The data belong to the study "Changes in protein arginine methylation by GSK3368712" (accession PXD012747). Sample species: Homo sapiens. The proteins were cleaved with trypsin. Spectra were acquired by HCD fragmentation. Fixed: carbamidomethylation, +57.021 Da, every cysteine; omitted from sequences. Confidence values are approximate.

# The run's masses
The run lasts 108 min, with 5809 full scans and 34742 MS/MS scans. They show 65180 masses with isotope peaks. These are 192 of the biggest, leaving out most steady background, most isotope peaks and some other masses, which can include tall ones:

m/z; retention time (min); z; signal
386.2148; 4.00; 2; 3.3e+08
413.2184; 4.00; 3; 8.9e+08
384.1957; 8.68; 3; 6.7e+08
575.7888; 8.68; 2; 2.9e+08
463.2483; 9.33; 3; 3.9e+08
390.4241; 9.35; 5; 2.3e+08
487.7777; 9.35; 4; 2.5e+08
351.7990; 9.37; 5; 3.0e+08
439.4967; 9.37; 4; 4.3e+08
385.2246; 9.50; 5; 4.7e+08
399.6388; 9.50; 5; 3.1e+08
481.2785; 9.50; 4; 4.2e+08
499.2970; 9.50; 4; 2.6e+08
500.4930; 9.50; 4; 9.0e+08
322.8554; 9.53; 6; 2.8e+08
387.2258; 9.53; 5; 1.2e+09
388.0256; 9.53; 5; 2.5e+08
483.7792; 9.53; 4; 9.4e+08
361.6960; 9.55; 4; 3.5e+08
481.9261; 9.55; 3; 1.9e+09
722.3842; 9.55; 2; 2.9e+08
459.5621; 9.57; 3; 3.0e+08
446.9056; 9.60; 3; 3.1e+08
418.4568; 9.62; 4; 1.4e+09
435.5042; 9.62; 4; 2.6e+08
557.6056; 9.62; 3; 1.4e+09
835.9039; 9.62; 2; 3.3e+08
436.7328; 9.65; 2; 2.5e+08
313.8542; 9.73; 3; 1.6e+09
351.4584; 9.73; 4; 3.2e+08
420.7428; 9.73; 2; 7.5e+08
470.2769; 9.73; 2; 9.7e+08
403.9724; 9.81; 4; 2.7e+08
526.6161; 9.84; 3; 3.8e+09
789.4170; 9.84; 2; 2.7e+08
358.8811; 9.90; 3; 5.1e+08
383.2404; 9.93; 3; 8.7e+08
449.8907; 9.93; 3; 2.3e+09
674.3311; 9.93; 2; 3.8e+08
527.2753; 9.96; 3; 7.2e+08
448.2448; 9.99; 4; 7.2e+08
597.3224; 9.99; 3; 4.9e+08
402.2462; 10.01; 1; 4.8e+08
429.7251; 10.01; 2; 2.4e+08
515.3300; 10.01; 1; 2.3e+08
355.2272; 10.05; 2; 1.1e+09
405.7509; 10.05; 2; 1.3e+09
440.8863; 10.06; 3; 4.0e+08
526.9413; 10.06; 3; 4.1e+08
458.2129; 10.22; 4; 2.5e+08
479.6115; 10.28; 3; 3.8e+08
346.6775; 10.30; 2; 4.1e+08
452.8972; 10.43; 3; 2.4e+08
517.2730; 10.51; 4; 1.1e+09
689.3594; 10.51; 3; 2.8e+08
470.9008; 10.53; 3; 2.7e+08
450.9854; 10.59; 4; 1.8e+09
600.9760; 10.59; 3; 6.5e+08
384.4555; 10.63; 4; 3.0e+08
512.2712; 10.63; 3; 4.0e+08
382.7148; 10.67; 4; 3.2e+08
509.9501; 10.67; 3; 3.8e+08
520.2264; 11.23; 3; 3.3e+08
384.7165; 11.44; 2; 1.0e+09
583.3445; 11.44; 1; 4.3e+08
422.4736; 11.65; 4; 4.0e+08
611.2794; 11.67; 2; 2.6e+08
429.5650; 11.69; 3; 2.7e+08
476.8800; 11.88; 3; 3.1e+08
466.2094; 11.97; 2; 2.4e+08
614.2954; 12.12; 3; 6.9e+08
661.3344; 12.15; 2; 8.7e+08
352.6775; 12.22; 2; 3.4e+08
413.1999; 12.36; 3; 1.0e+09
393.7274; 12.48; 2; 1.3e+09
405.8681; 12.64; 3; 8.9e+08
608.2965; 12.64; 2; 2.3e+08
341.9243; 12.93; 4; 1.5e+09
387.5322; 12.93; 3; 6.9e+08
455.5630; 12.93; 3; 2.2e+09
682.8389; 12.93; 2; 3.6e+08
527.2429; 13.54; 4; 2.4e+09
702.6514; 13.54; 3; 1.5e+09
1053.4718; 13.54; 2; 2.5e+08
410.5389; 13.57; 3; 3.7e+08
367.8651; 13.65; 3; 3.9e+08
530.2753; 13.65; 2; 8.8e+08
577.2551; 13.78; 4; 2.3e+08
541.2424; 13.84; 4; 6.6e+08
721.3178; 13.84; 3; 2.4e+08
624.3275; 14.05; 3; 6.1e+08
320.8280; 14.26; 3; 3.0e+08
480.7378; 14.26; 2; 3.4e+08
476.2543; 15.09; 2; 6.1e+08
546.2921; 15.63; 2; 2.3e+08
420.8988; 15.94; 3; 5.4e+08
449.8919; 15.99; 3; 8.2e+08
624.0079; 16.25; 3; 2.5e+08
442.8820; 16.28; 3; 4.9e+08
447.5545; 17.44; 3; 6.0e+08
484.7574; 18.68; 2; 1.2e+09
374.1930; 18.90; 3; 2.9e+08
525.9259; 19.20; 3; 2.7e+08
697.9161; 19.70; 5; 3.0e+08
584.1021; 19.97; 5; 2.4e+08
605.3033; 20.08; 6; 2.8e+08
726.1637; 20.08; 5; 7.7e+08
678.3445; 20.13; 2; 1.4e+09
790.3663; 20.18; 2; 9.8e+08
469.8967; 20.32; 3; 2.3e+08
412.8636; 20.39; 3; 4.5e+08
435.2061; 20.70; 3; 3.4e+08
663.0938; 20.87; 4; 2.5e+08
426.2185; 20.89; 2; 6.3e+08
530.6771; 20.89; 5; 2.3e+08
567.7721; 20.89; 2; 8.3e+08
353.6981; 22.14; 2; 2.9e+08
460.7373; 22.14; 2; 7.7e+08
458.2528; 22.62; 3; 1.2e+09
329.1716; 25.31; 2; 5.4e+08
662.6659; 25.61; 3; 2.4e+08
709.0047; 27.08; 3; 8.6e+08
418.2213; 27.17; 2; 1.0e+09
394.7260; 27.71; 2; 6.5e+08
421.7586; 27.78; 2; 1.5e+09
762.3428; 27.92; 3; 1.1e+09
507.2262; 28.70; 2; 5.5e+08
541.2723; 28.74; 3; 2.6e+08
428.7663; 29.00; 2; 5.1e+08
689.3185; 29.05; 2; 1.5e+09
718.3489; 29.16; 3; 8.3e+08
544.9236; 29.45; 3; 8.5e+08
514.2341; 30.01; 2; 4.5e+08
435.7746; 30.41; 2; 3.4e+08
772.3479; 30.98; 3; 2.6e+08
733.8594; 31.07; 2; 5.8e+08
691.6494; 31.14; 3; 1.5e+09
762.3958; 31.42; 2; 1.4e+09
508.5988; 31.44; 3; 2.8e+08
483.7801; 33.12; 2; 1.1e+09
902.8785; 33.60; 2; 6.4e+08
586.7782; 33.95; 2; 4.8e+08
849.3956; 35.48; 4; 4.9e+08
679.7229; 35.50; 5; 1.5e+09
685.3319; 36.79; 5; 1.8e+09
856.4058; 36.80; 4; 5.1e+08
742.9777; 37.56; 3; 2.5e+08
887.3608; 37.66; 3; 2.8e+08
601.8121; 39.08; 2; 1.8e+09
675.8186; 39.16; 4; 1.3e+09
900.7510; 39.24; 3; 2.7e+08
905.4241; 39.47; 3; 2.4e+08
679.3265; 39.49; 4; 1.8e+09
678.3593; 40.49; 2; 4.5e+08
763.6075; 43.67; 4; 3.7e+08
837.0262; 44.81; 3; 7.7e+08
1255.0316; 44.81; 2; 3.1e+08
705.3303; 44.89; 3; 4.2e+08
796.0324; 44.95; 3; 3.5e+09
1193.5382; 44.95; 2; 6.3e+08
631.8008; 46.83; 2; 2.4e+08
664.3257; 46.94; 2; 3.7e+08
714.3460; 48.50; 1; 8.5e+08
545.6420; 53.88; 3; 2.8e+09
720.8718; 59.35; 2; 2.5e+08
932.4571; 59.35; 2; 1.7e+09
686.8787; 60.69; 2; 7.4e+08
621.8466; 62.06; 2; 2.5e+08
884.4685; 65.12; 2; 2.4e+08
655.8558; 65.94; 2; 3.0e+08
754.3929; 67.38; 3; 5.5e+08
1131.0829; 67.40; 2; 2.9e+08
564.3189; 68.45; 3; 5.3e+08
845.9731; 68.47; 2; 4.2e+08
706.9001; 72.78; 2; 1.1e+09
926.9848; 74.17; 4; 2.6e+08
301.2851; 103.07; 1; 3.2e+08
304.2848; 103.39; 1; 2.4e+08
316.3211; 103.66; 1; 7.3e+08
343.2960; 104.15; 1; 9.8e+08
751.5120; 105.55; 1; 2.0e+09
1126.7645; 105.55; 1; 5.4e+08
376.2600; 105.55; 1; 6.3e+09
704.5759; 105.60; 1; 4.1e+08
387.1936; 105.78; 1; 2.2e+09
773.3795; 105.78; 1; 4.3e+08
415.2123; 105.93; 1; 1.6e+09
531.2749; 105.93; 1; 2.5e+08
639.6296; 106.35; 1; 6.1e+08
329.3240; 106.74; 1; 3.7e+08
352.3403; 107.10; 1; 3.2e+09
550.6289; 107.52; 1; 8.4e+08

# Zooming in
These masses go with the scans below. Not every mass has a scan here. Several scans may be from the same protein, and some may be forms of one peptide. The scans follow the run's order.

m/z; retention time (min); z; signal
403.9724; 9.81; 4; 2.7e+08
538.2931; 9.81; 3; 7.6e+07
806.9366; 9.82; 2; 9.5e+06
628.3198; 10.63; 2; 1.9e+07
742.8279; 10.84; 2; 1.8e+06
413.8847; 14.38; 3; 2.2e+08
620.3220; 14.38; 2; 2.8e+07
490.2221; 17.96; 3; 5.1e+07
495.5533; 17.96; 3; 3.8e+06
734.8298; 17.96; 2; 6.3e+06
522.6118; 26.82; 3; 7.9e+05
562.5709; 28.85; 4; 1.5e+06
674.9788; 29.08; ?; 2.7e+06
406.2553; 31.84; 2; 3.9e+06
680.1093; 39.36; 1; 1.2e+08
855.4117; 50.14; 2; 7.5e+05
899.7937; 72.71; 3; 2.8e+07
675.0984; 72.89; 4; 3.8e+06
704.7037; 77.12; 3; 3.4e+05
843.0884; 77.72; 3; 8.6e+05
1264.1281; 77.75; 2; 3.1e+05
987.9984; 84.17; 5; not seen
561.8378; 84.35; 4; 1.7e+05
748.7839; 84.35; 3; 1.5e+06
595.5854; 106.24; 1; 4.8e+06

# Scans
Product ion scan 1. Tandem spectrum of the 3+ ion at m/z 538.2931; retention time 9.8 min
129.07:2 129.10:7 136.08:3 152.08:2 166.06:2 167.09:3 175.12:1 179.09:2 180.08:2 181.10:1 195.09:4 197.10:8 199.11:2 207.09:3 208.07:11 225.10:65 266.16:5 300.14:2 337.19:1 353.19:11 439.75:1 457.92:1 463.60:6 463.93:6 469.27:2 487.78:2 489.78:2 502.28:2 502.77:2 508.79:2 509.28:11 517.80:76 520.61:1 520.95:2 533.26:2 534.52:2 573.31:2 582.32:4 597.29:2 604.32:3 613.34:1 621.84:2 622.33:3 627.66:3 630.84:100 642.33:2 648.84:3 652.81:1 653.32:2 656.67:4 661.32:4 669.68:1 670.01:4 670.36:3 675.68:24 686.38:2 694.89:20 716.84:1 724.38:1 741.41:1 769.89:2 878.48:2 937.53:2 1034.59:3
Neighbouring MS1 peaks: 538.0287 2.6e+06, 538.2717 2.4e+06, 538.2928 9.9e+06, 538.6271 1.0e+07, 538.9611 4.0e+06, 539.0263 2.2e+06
Plausible peptides: {"SHKPEPPVAGPGR[+14.0157]GGR": "90%"}
Fragment assignments: [(175.12, "y1"), (741.41, "y8"), (937.53, "y10"), (469.27, "y10++"), (1034.59, "y11"), (517.80, "y11++"), (582.32, "y12++"), (630.84, "y13++"), (694.89, "y14++"), (463.60, "y14+++"), (225.10, "b2"), (353.19, "b3"), (724.38, "y8-NH3"), (509.28, "y11-NH3++"), (573.31, "y12-H2O++"), (621.84, "y13-H2O++"), (622.33, "y13-NH3++"), (686.38, "y14-NH3++"), (207.09, "b2-H2O"), (197.10, "a2"), (129.07, "AG internal"), (266.16, "HK internal"), (463.93, "y14+++ iso1")]

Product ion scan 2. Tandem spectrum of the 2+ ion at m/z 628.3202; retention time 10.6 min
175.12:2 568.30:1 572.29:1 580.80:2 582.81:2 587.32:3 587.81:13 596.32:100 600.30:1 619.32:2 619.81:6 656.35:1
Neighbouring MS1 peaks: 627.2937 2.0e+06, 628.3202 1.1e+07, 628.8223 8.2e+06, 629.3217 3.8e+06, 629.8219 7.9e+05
Plausible peptides: {"GPGGPR[+14.0157]GGLGGGM[+15.9949]R": "55%"}
Fragment assignments: [(175.12, "y1"), (596.32, "precursor-CH4SO++"), (619.32, "precursor-H2O++"), (619.81, "precursor-NH3++")]

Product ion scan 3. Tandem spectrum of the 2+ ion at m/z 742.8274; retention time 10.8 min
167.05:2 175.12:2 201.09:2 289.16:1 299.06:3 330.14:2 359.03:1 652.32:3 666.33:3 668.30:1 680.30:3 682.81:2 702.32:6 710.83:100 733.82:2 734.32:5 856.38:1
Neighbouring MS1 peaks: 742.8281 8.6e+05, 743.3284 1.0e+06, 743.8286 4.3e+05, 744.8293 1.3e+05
Plausible peptides: {"SGQGAFGNM[+15.9949]CR[+14.0157]GGR": "60%"}
Fragment assignments: [(175.12, "y1"), (289.16, "y3"), (330.14, "b4"), (710.83, "precursor-CH4SO++"), (733.82, "precursor-H2O++"), (734.32, "precursor-NH3++")]

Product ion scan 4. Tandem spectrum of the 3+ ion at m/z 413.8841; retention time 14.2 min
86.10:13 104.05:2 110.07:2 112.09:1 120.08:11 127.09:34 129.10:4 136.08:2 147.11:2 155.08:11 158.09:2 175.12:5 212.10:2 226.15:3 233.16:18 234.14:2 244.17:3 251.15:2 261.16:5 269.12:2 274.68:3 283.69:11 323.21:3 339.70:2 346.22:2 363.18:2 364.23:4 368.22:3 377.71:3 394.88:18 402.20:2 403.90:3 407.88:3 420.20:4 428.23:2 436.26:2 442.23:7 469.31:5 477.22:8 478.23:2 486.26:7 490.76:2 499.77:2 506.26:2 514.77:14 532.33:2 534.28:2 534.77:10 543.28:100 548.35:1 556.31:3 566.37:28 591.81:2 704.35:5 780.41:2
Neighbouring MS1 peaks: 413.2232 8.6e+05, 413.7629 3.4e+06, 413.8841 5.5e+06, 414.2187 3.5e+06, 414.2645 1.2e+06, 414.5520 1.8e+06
Plausible peptides: {"GPGGPR[+14.0157]GGLGGGMR": "99%"}
Fragment assignments: [(175.12, "y1"), (363.18, "y3"), (420.20, "y4"), (477.22, "y5"), (704.35, "y8"), (486.26, "y10++"), (514.77, "y11++"), (543.28, "y12++"), (591.81, "y13++"), (394.88, "y13+++"), (155.08, "b2"), (212.10, "b3"), (269.12, "b4"), (158.09, "y1-NH3"), (506.26, "y11-NH3++"), (534.77, "y12-NH3++"), (127.09, "a2"), (407.88, "precursor-H2O+++"), (86.10, "imm. L/I"), (104.05, "imm. M"), (112.09, "imm. R-NH3")]

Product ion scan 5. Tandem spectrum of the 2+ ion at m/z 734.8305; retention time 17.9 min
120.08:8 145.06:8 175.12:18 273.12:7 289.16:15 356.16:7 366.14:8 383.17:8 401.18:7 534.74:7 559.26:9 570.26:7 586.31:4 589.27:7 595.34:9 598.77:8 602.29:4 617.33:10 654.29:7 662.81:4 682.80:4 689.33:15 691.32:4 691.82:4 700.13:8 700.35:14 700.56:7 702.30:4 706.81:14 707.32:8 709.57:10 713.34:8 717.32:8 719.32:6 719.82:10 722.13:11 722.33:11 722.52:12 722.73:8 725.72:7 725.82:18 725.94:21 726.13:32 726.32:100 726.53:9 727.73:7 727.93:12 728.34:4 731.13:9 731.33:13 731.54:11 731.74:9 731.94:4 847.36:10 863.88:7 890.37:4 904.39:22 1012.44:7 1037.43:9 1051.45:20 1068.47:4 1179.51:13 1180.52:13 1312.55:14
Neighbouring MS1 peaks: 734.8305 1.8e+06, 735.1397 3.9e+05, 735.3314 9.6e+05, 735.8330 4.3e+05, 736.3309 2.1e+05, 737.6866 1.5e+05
Plausible peptides: {"SGQGAFGNMCR[+14.0157]GGR": "99%"}
Fragment assignments: [(175.12, "y1"), (289.16, "y3"), (1068.47, "y9"), (534.74, "y9++"), (570.26, "y10++"), (598.77, "y11++"), (662.81, "y12++"), (691.32, "y13++"), (145.06, "b2"), (273.12, "b3"), (401.18, "b5"), (719.32, "b8"), (1180.52, "b11"), (602.29, "y5-NH3"), (847.36, "y7-NH3"), (904.39, "y8-NH3"), (1051.45, "y9-NH3"), (1179.51, "y11-NH3"), (654.29, "y12-NH3++"), (682.80, "y13-NH3++"), (383.17, "b5-H2O"), (725.82, "precursor-H2O++"), (726.32, "precursor-NH3++"), (120.08, "imm. F"), (691.82, "y13++ iso1")]

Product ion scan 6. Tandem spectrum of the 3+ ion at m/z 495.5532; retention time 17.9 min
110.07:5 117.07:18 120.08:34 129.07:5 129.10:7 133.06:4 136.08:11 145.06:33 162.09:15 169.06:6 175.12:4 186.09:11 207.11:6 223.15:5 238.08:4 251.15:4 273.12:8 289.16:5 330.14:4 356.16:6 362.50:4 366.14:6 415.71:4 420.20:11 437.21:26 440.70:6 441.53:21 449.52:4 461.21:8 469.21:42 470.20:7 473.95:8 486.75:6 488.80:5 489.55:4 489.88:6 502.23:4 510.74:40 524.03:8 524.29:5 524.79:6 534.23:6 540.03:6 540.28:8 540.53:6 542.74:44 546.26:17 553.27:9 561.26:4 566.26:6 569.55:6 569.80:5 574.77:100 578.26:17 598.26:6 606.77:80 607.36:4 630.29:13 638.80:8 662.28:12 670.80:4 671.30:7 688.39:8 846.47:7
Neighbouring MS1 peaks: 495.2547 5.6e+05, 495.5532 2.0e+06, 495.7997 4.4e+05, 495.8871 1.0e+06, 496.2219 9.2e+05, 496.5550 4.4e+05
Against scan 5, this peptide measures about 15.99 Da heavier. Recurring here: that scan's b2, b3, y1 and y3. Moved by the same mass, divided by the ion's charge: that scan's y9++ to 542.74, y10++ to 578.26, y11++ to 606.77, y12++ to 670.80.
Plausible peptides: {"SGQGAFGNM[+15.9949]CR[+14.0157]GGR": "99%"}
Fragment assignments: [(175.12, "y1"), (289.16, "y3"), (440.70, "y7++"), (469.21, "y8++"), (542.74, "y9++"), (578.26, "y10++"), (606.77, "y11++"), (670.80, "y12++"), (145.06, "b2"), (273.12, "b3"), (330.14, "b4"), (437.21, "y8-CH4SO++"), (510.74, "y9-CH4SO++"), (534.23, "y9-NH3++"), (546.26, "y10-CH4SO++"), (574.77, "y11-CH4SO++"), (598.26, "y11-NH3++"), (638.80, "y12-CH4SO++"), (662.28, "y12-NH3++"), (117.07, "a2"), (489.55, "precursor-H2O+++"), (489.88, "precursor-NH3+++"), (129.07, "GA internal"), (186.09, "GQ internal"), (120.08, "imm. F")]

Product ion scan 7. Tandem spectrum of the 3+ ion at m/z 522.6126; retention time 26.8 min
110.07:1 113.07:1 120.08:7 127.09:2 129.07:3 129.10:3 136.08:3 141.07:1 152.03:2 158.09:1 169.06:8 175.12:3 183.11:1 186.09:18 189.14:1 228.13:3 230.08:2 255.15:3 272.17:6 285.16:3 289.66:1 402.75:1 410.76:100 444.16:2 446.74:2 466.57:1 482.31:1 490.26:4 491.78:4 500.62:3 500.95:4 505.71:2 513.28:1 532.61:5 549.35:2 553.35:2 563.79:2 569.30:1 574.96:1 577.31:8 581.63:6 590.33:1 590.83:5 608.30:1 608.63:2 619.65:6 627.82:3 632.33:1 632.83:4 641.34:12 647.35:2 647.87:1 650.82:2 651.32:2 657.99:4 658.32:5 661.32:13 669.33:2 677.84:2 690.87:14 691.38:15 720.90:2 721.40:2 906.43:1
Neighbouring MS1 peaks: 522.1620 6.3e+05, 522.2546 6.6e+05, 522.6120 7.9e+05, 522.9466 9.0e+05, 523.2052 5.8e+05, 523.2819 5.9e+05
Plausible peptides: {"GQVQMSDPR[+14.0157]APIPR": "99%"}
Fragment assignments: [(175.12, "y1"), (272.17, "y2"), (482.31, "y4"), (553.35, "y5"), (410.76, "y7++"), (577.31, "y10++"), (641.34, "y11++"), (690.87, "y12++"), (186.09, "b2"), (285.16, "b3"), (255.15, "y2-NH3"), (632.33, "y11-H2O++"), (632.83, "y11-NH3++"), (169.06, "b2-NH3"), (158.09, "a2"), (228.13, "QV internal"), (549.35, "PR[+14.0157]API internal"), (691.38, "y12++ iso1")]

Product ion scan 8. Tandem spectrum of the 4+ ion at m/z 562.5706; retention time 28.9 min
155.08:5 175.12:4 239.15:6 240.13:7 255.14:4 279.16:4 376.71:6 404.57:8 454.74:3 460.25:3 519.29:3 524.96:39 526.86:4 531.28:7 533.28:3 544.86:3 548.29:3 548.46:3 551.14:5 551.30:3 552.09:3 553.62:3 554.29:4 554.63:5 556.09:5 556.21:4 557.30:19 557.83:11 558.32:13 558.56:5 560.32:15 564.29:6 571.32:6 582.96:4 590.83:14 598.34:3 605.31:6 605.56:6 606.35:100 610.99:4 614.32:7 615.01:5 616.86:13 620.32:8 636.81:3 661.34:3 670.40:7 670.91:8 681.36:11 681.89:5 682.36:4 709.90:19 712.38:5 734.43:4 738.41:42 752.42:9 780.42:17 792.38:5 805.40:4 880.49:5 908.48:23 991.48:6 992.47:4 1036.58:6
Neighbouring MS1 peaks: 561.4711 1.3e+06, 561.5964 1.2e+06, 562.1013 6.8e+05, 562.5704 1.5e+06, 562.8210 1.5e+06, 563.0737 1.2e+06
Plausible peptides: {"GPPR[+28.0313]GGMVQKPGFGVGR[+28.0313]GLAPR": "35%"}
Fragment assignments: [(175.12, "y1"), (557.83, "y11++"), (606.35, "y12++"), (404.57, "y12+++"), (670.40, "y13++"), (734.43, "y14++"), (155.08, "b2"), (780.42, "b8"), (908.48, "b9"), (454.74, "b9++"), (1036.58, "b10"), (255.14, "y2-NH3"), (533.28, "b6-NH3"), (738.41, "b15-H2O++"), (752.42, "a8"), (880.49, "a9"), (558.32, "precursor-NH3++++"), (670.91, "y13++ iso1")]

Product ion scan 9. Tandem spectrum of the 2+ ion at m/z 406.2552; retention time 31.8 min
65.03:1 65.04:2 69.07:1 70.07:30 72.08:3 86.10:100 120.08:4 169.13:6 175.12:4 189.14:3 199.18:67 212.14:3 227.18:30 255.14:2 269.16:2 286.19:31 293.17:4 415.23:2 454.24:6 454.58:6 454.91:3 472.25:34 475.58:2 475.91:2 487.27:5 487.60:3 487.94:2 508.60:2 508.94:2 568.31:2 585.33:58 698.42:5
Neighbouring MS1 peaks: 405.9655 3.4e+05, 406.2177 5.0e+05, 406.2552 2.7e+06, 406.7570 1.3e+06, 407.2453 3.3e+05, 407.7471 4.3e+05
Plausible peptides: {"LLIGEPR[+14.0157]": "99%"}
Fragment assignments: [(189.14, "y1"), (286.19, "y2"), (415.23, "y3"), (472.25, "y4"), (585.33, "y5"), (293.17, "y5++"), (698.42, "y6"), (227.18, "b2"), (269.16, "y2-NH3"), (454.24, "y4-H2O"), (568.31, "y5-NH3"), (199.18, "a2"), (70.07, "imm. P"), (86.10, "imm. L/I")]

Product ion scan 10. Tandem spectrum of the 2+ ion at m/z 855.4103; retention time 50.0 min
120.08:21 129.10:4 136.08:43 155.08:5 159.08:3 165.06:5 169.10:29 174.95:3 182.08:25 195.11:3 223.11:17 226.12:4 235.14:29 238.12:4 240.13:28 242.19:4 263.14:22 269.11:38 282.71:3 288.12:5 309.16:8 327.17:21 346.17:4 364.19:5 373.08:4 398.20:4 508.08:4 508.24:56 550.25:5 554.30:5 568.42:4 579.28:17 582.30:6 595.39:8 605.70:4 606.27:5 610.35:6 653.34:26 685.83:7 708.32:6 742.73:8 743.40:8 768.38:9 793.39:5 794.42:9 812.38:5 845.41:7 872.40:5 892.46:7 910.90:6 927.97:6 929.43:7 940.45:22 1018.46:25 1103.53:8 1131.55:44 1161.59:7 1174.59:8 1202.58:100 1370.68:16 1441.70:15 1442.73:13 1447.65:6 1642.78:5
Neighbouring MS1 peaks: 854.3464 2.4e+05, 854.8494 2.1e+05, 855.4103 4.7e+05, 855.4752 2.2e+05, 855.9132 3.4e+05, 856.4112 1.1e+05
Plausible peptides: {"VYTADPYHALAPAASY": "99%"}
Fragment assignments: [(182.08, "y1"), (269.11, "y2"), (508.24, "y5"), (579.28, "y6"), (263.14, "b2"), (364.19, "b3"), (550.25, "b5"), (1018.46, "b9"), (1131.55, "b10"), (1202.58, "b11"), (1370.68, "b13"), (685.83, "b13++"), (1441.70, "b14"), (346.17, "b3-H2O"), (235.14, "a2"), (1174.59, "a11"), (159.08, "AS internal"), (169.10, "AP internal"), (240.13, "APA internal"), (288.12, "TAD internal"), (327.17, "PAAS internal"), (582.30, "PYHAL internal"), (653.34, "PYHALA internal"), (136.08, "imm. Y")]

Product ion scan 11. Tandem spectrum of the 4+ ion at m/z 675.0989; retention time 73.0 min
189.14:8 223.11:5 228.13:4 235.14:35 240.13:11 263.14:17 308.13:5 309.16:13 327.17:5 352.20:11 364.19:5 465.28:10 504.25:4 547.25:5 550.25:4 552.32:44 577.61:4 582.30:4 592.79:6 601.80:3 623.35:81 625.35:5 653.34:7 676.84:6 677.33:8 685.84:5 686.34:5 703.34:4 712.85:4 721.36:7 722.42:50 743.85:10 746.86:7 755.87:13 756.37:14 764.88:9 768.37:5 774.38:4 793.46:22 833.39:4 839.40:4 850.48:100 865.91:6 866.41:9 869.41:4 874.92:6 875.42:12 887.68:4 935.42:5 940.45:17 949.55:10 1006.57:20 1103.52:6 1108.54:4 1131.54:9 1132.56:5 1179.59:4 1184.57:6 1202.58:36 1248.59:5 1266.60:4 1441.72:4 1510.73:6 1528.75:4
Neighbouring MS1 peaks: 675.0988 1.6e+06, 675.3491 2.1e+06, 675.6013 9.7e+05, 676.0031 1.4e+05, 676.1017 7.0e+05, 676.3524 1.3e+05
Relative to scan 10, this peptide measures about 987.56 Da heavier. Shared peaks include that scan's b2, b3, b5, b10, b11, b13++ and b14.
Plausible peptides: {"VYTADPYHALAPAASYGVGAVASLYR[+14.0157]": "99%"}
Fragment assignments: [(189.14, "y1"), (352.20, "y2"), (465.28, "y3"), (552.32, "y4"), (623.35, "y5"), (722.42, "y6"), (793.46, "y7"), (850.48, "y8"), (949.55, "y9"), (1006.57, "y10"), (263.14, "b2"), (364.19, "b3"), (550.25, "b5"), (1131.54, "b10"), (1202.58, "b11"), (601.80, "b11++"), (685.84, "b13++"), (1441.72, "b14"), (721.36, "b14++"), (1528.75, "b15"), (764.88, "b15++"), (874.92, "b17++"), (1184.57, "b11-H2O"), (592.79, "b11-H2O++"), (676.84, "b13-H2O++"), (1510.73, "b15-H2O"), (755.87, "b15-H2O++"), (865.91, "b17-H2O++"), (235.14, "a2"), (228.13, "VGA internal"), (240.13, "APA internal"), (308.13, "SYG internal"), (327.17, "PAAS internal"), (547.25, "PAASYG internal"), (582.30, "PYHAL internal"), (756.37, "b15-H2O++ iso1"), (866.41, "b17-H2O++ iso1"), (875.42, "b17++ iso1")]

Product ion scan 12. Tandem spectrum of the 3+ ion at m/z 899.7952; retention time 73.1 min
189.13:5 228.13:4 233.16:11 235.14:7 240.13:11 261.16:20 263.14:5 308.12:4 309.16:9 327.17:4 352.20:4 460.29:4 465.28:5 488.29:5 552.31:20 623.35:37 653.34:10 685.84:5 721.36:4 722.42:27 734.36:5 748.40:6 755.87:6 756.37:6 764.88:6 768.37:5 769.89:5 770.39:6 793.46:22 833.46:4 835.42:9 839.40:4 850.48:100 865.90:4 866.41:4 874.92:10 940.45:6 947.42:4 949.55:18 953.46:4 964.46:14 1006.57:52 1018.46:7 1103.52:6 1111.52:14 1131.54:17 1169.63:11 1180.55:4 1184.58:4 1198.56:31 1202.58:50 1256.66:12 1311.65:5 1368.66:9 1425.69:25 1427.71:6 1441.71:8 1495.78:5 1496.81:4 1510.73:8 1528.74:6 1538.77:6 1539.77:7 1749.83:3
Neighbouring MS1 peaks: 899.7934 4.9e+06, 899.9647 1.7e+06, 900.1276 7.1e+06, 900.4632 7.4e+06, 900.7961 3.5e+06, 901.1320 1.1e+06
The same neutral mass as scan 11, in a different charge state and at about the same time. Shared peaks include that scan's y3, y4, y5, y6, y7, y8, y9 and y10.
Plausible peptides: {"VYTADPYHALAPAASYGVGAVASLYR[+14.0157]": "99%"}
Fragment assignments: [(189.13, "y1"), (352.20, "y2"), (465.28, "y3"), (552.31, "y4"), (623.35, "y5"), (722.42, "y6"), (793.46, "y7"), (850.48, "y8"), (949.55, "y9"), (1006.57, "y10"), (1169.63, "y11"), (1256.66, "y12"), (1495.78, "y15"), (748.40, "y15++"), (263.14, "b2"), (947.42, "b8"), (1018.46, "b9"), (1131.54, "b10"), (1202.58, "b11"), (685.84, "b13++"), (1441.71, "b14"), (721.36, "b14++"), (1528.74, "b15"), (764.88, "b15++"), (874.92, "b17++"), (833.46, "y8-NH3"), (1184.58, "b11-H2O"), (1510.73, "b15-H2O"), (755.87, "b15-H2O++"), (235.14, "a2"), (228.13, "VGA internal"), (240.13, "APA internal"), (308.12, "SYG internal"), (327.17, "PAAS internal"), (653.34, "PYHALA internal"), (756.37, "b15-H2O++ iso1")]

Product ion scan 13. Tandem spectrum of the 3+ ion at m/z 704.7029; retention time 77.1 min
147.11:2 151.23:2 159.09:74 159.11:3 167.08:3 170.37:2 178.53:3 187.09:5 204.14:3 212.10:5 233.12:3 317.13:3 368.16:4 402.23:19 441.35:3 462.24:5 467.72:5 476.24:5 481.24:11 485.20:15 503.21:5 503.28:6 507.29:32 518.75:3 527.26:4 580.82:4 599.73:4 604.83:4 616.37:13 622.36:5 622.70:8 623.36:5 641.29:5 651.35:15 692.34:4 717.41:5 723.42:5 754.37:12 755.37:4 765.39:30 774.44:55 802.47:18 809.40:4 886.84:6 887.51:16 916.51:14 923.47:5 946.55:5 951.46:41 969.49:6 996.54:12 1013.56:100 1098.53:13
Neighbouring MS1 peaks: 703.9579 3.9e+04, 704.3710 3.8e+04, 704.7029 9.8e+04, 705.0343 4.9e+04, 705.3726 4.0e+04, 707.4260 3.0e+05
Plausible peptides: not identified

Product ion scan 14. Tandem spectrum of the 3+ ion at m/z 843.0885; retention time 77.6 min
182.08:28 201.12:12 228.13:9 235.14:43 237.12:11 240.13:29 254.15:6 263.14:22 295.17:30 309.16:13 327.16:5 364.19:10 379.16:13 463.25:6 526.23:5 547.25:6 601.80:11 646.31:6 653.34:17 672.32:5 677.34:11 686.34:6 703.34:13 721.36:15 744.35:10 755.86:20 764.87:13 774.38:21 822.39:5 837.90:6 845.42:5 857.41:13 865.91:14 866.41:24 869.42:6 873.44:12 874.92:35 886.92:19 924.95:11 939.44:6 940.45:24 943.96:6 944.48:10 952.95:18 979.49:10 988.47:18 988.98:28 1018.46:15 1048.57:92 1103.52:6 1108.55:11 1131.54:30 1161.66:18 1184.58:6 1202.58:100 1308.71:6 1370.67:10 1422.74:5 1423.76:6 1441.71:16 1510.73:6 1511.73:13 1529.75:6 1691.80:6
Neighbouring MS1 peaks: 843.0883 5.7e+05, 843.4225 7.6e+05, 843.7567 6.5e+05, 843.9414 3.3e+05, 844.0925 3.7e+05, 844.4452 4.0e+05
Relative to scan 10, this peptide measures about 817.44 Da heavier. Recurring here: scan 10's b2, b3, b9, b10, b11, b13, b14 and y1.
Plausible peptides: {"VYTADPYHALAPAASYGVGAVASLY": "99%"}
Fragment assignments: [(182.08, "y1"), (295.17, "y2"), (263.14, "b2"), (364.19, "b3"), (1018.46, "b9"), (1131.54, "b10"), (1202.58, "b11"), (601.80, "b11++"), (1370.67, "b13"), (1441.71, "b14"), (721.36, "b14++"), (764.87, "b15++"), (1691.80, "b16"), (874.92, "b17++"), (952.95, "b19++"), (988.47, "b20++"), (1184.58, "b11-H2O"), (1510.73, "b15-H2O"), (755.86, "b15-H2O++"), (865.91, "b17-H2O++"), (943.96, "b19-H2O++"), (979.49, "b20-H2O++"), (235.14, "a2"), (201.12, "SL internal"), (228.13, "VGA internal"), (240.13, "APA internal"), (327.16, "PAAS internal"), (379.16, "ASYG internal"), (547.25, "PAASYG internal"), (653.34, "PYHALA internal"), (866.41, "b17-H2O++ iso1"), (988.98, "b20++ iso1")]

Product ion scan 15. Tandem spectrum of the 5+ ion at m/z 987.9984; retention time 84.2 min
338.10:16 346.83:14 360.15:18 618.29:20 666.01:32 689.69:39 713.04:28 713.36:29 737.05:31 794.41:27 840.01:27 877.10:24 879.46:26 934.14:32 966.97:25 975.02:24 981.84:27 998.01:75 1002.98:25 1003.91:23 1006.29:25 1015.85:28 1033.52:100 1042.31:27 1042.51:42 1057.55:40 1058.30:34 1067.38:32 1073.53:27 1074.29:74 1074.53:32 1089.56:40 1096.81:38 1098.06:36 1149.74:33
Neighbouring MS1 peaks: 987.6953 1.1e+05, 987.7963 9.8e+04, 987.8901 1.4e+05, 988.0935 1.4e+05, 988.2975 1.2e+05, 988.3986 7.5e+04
Plausible peptides: unknown

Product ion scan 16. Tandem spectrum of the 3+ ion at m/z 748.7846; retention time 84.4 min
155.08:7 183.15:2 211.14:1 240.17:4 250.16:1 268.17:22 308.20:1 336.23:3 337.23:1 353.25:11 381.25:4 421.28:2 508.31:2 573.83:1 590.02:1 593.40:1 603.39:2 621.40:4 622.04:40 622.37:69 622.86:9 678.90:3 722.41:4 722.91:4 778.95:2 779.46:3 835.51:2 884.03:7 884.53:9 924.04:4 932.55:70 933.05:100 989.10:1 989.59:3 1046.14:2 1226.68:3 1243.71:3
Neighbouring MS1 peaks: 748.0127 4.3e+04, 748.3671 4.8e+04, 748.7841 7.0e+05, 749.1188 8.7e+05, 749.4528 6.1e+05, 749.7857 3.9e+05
Plausible peptides: {"GPLIPPLLSLPPPPWGR[+14.0157]GPIR": "90%", "GPLIPPLLSLPPPPWGRGPIR[+14.0157]": "10%"}
Localization is not certain.
Fragment assignments for the leading candidate: [(573.83, "y10++"), (1243.71, "y11"), (678.90, "y12++"), (722.41, "y13++"), (778.95, "y14++"), (835.51, "y15++"), (884.03, "y16++"), (932.55, "y17++"), (989.10, "y18++"), (155.08, "b2"), (268.17, "b3"), (381.25, "b4"), (1226.68, "y11-NH3"), (924.04, "y17-NH3++"), (250.16, "b3-H2O"), (240.17, "a3"), (353.25, "a4"), (183.15, "PL-CO internal"), (211.14, "PL internal"), (308.20, "IPP internal"), (421.28, "PLIP internal"), (508.31, "PPLLS internal"), (621.40, "PPLLSL internal"), (722.91, "y13++ iso1"), (779.46, "y14++ iso1"), (884.53, "y16++ iso1"), (933.05, "y17++ iso1")]

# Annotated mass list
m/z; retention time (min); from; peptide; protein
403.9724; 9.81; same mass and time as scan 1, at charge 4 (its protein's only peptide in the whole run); SHKPEPPVAGPGR[+14.0157]GGR; WDR70 (rests on one peptide)
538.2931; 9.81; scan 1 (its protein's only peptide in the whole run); SHKPEPPVAGPGR[+14.0157]GGR; WDR70 (rests on one peptide)
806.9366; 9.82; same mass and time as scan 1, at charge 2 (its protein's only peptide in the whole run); SHKPEPPVAGPGR[+14.0157]GGR; WDR70 (rests on one peptide)
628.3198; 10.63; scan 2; GPGGPR[+14.0157]GGLGGGM[+15.9949]R (uncertain); G3BP1, if the peptide is right
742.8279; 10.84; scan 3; SGQGAFGNM[+15.9949]CR[+14.0157]GGR (uncertain); RPL4, if the peptide is right
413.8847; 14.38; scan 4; GPGGPR[+14.0157]GGLGGGMR; G3BP1
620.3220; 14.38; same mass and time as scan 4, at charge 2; GPGGPR[+14.0157]GGLGGGMR; G3BP1
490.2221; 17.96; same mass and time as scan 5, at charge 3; SGQGAFGNMCR[+14.0157]GGR; RPL4
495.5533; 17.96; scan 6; SGQGAFGNM[+15.9949]CR[+14.0157]GGR; RPL4
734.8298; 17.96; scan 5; SGQGAFGNMCR[+14.0157]GGR; RPL4
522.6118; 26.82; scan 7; GQVQMSDPR[+14.0157]APIPR; CSTF2T
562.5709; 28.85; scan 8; GPPR[+28.0313]GGMVQKPGFGVGR[+28.0313]GLAPR (only a guess); G3BP1, if the peptide is right
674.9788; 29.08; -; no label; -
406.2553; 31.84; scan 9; LLIGEPR[+14.0157]; CSTF2T
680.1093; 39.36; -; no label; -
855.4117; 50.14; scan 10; VYTADPYHALAPAASY; RBFOX2
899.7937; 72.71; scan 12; VYTADPYHALAPAASYGVGAVASLYR[+14.0157]; RBFOX2
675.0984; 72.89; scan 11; VYTADPYHALAPAASYGVGAVASLYR[+14.0157]; RBFOX2
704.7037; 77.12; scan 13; no label; -
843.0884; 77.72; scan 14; VYTADPYHALAPAASYGVGAVASLY; RBFOX2
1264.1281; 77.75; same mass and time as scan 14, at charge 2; VYTADPYHALAPAASYGVGAVASLY; RBFOX2
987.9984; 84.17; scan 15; no label; -
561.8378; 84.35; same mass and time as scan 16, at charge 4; GPLIPPLLSLPPPPWGR[+14.0157]GPIR (site uncertain); PRR3
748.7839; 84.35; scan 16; GPLIPPLLSLPPPPWGR[+14.0157]GPIR (site uncertain); PRR3
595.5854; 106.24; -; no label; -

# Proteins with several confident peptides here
- Scans 7 and 9: 2 peptides of Cleavage stimulation factor subunit 2 tau variant (CSTF2T, Q9H0L4). These scans cover residues 303-316 and 390-396 of its 616 residues.
- Scans 10, 11, 12 and 14: 3 peptides of RNA binding protein fox-1 homolog 2 (RBFOX2, O43251). These scans cover residues 356-381 of its 390 residues.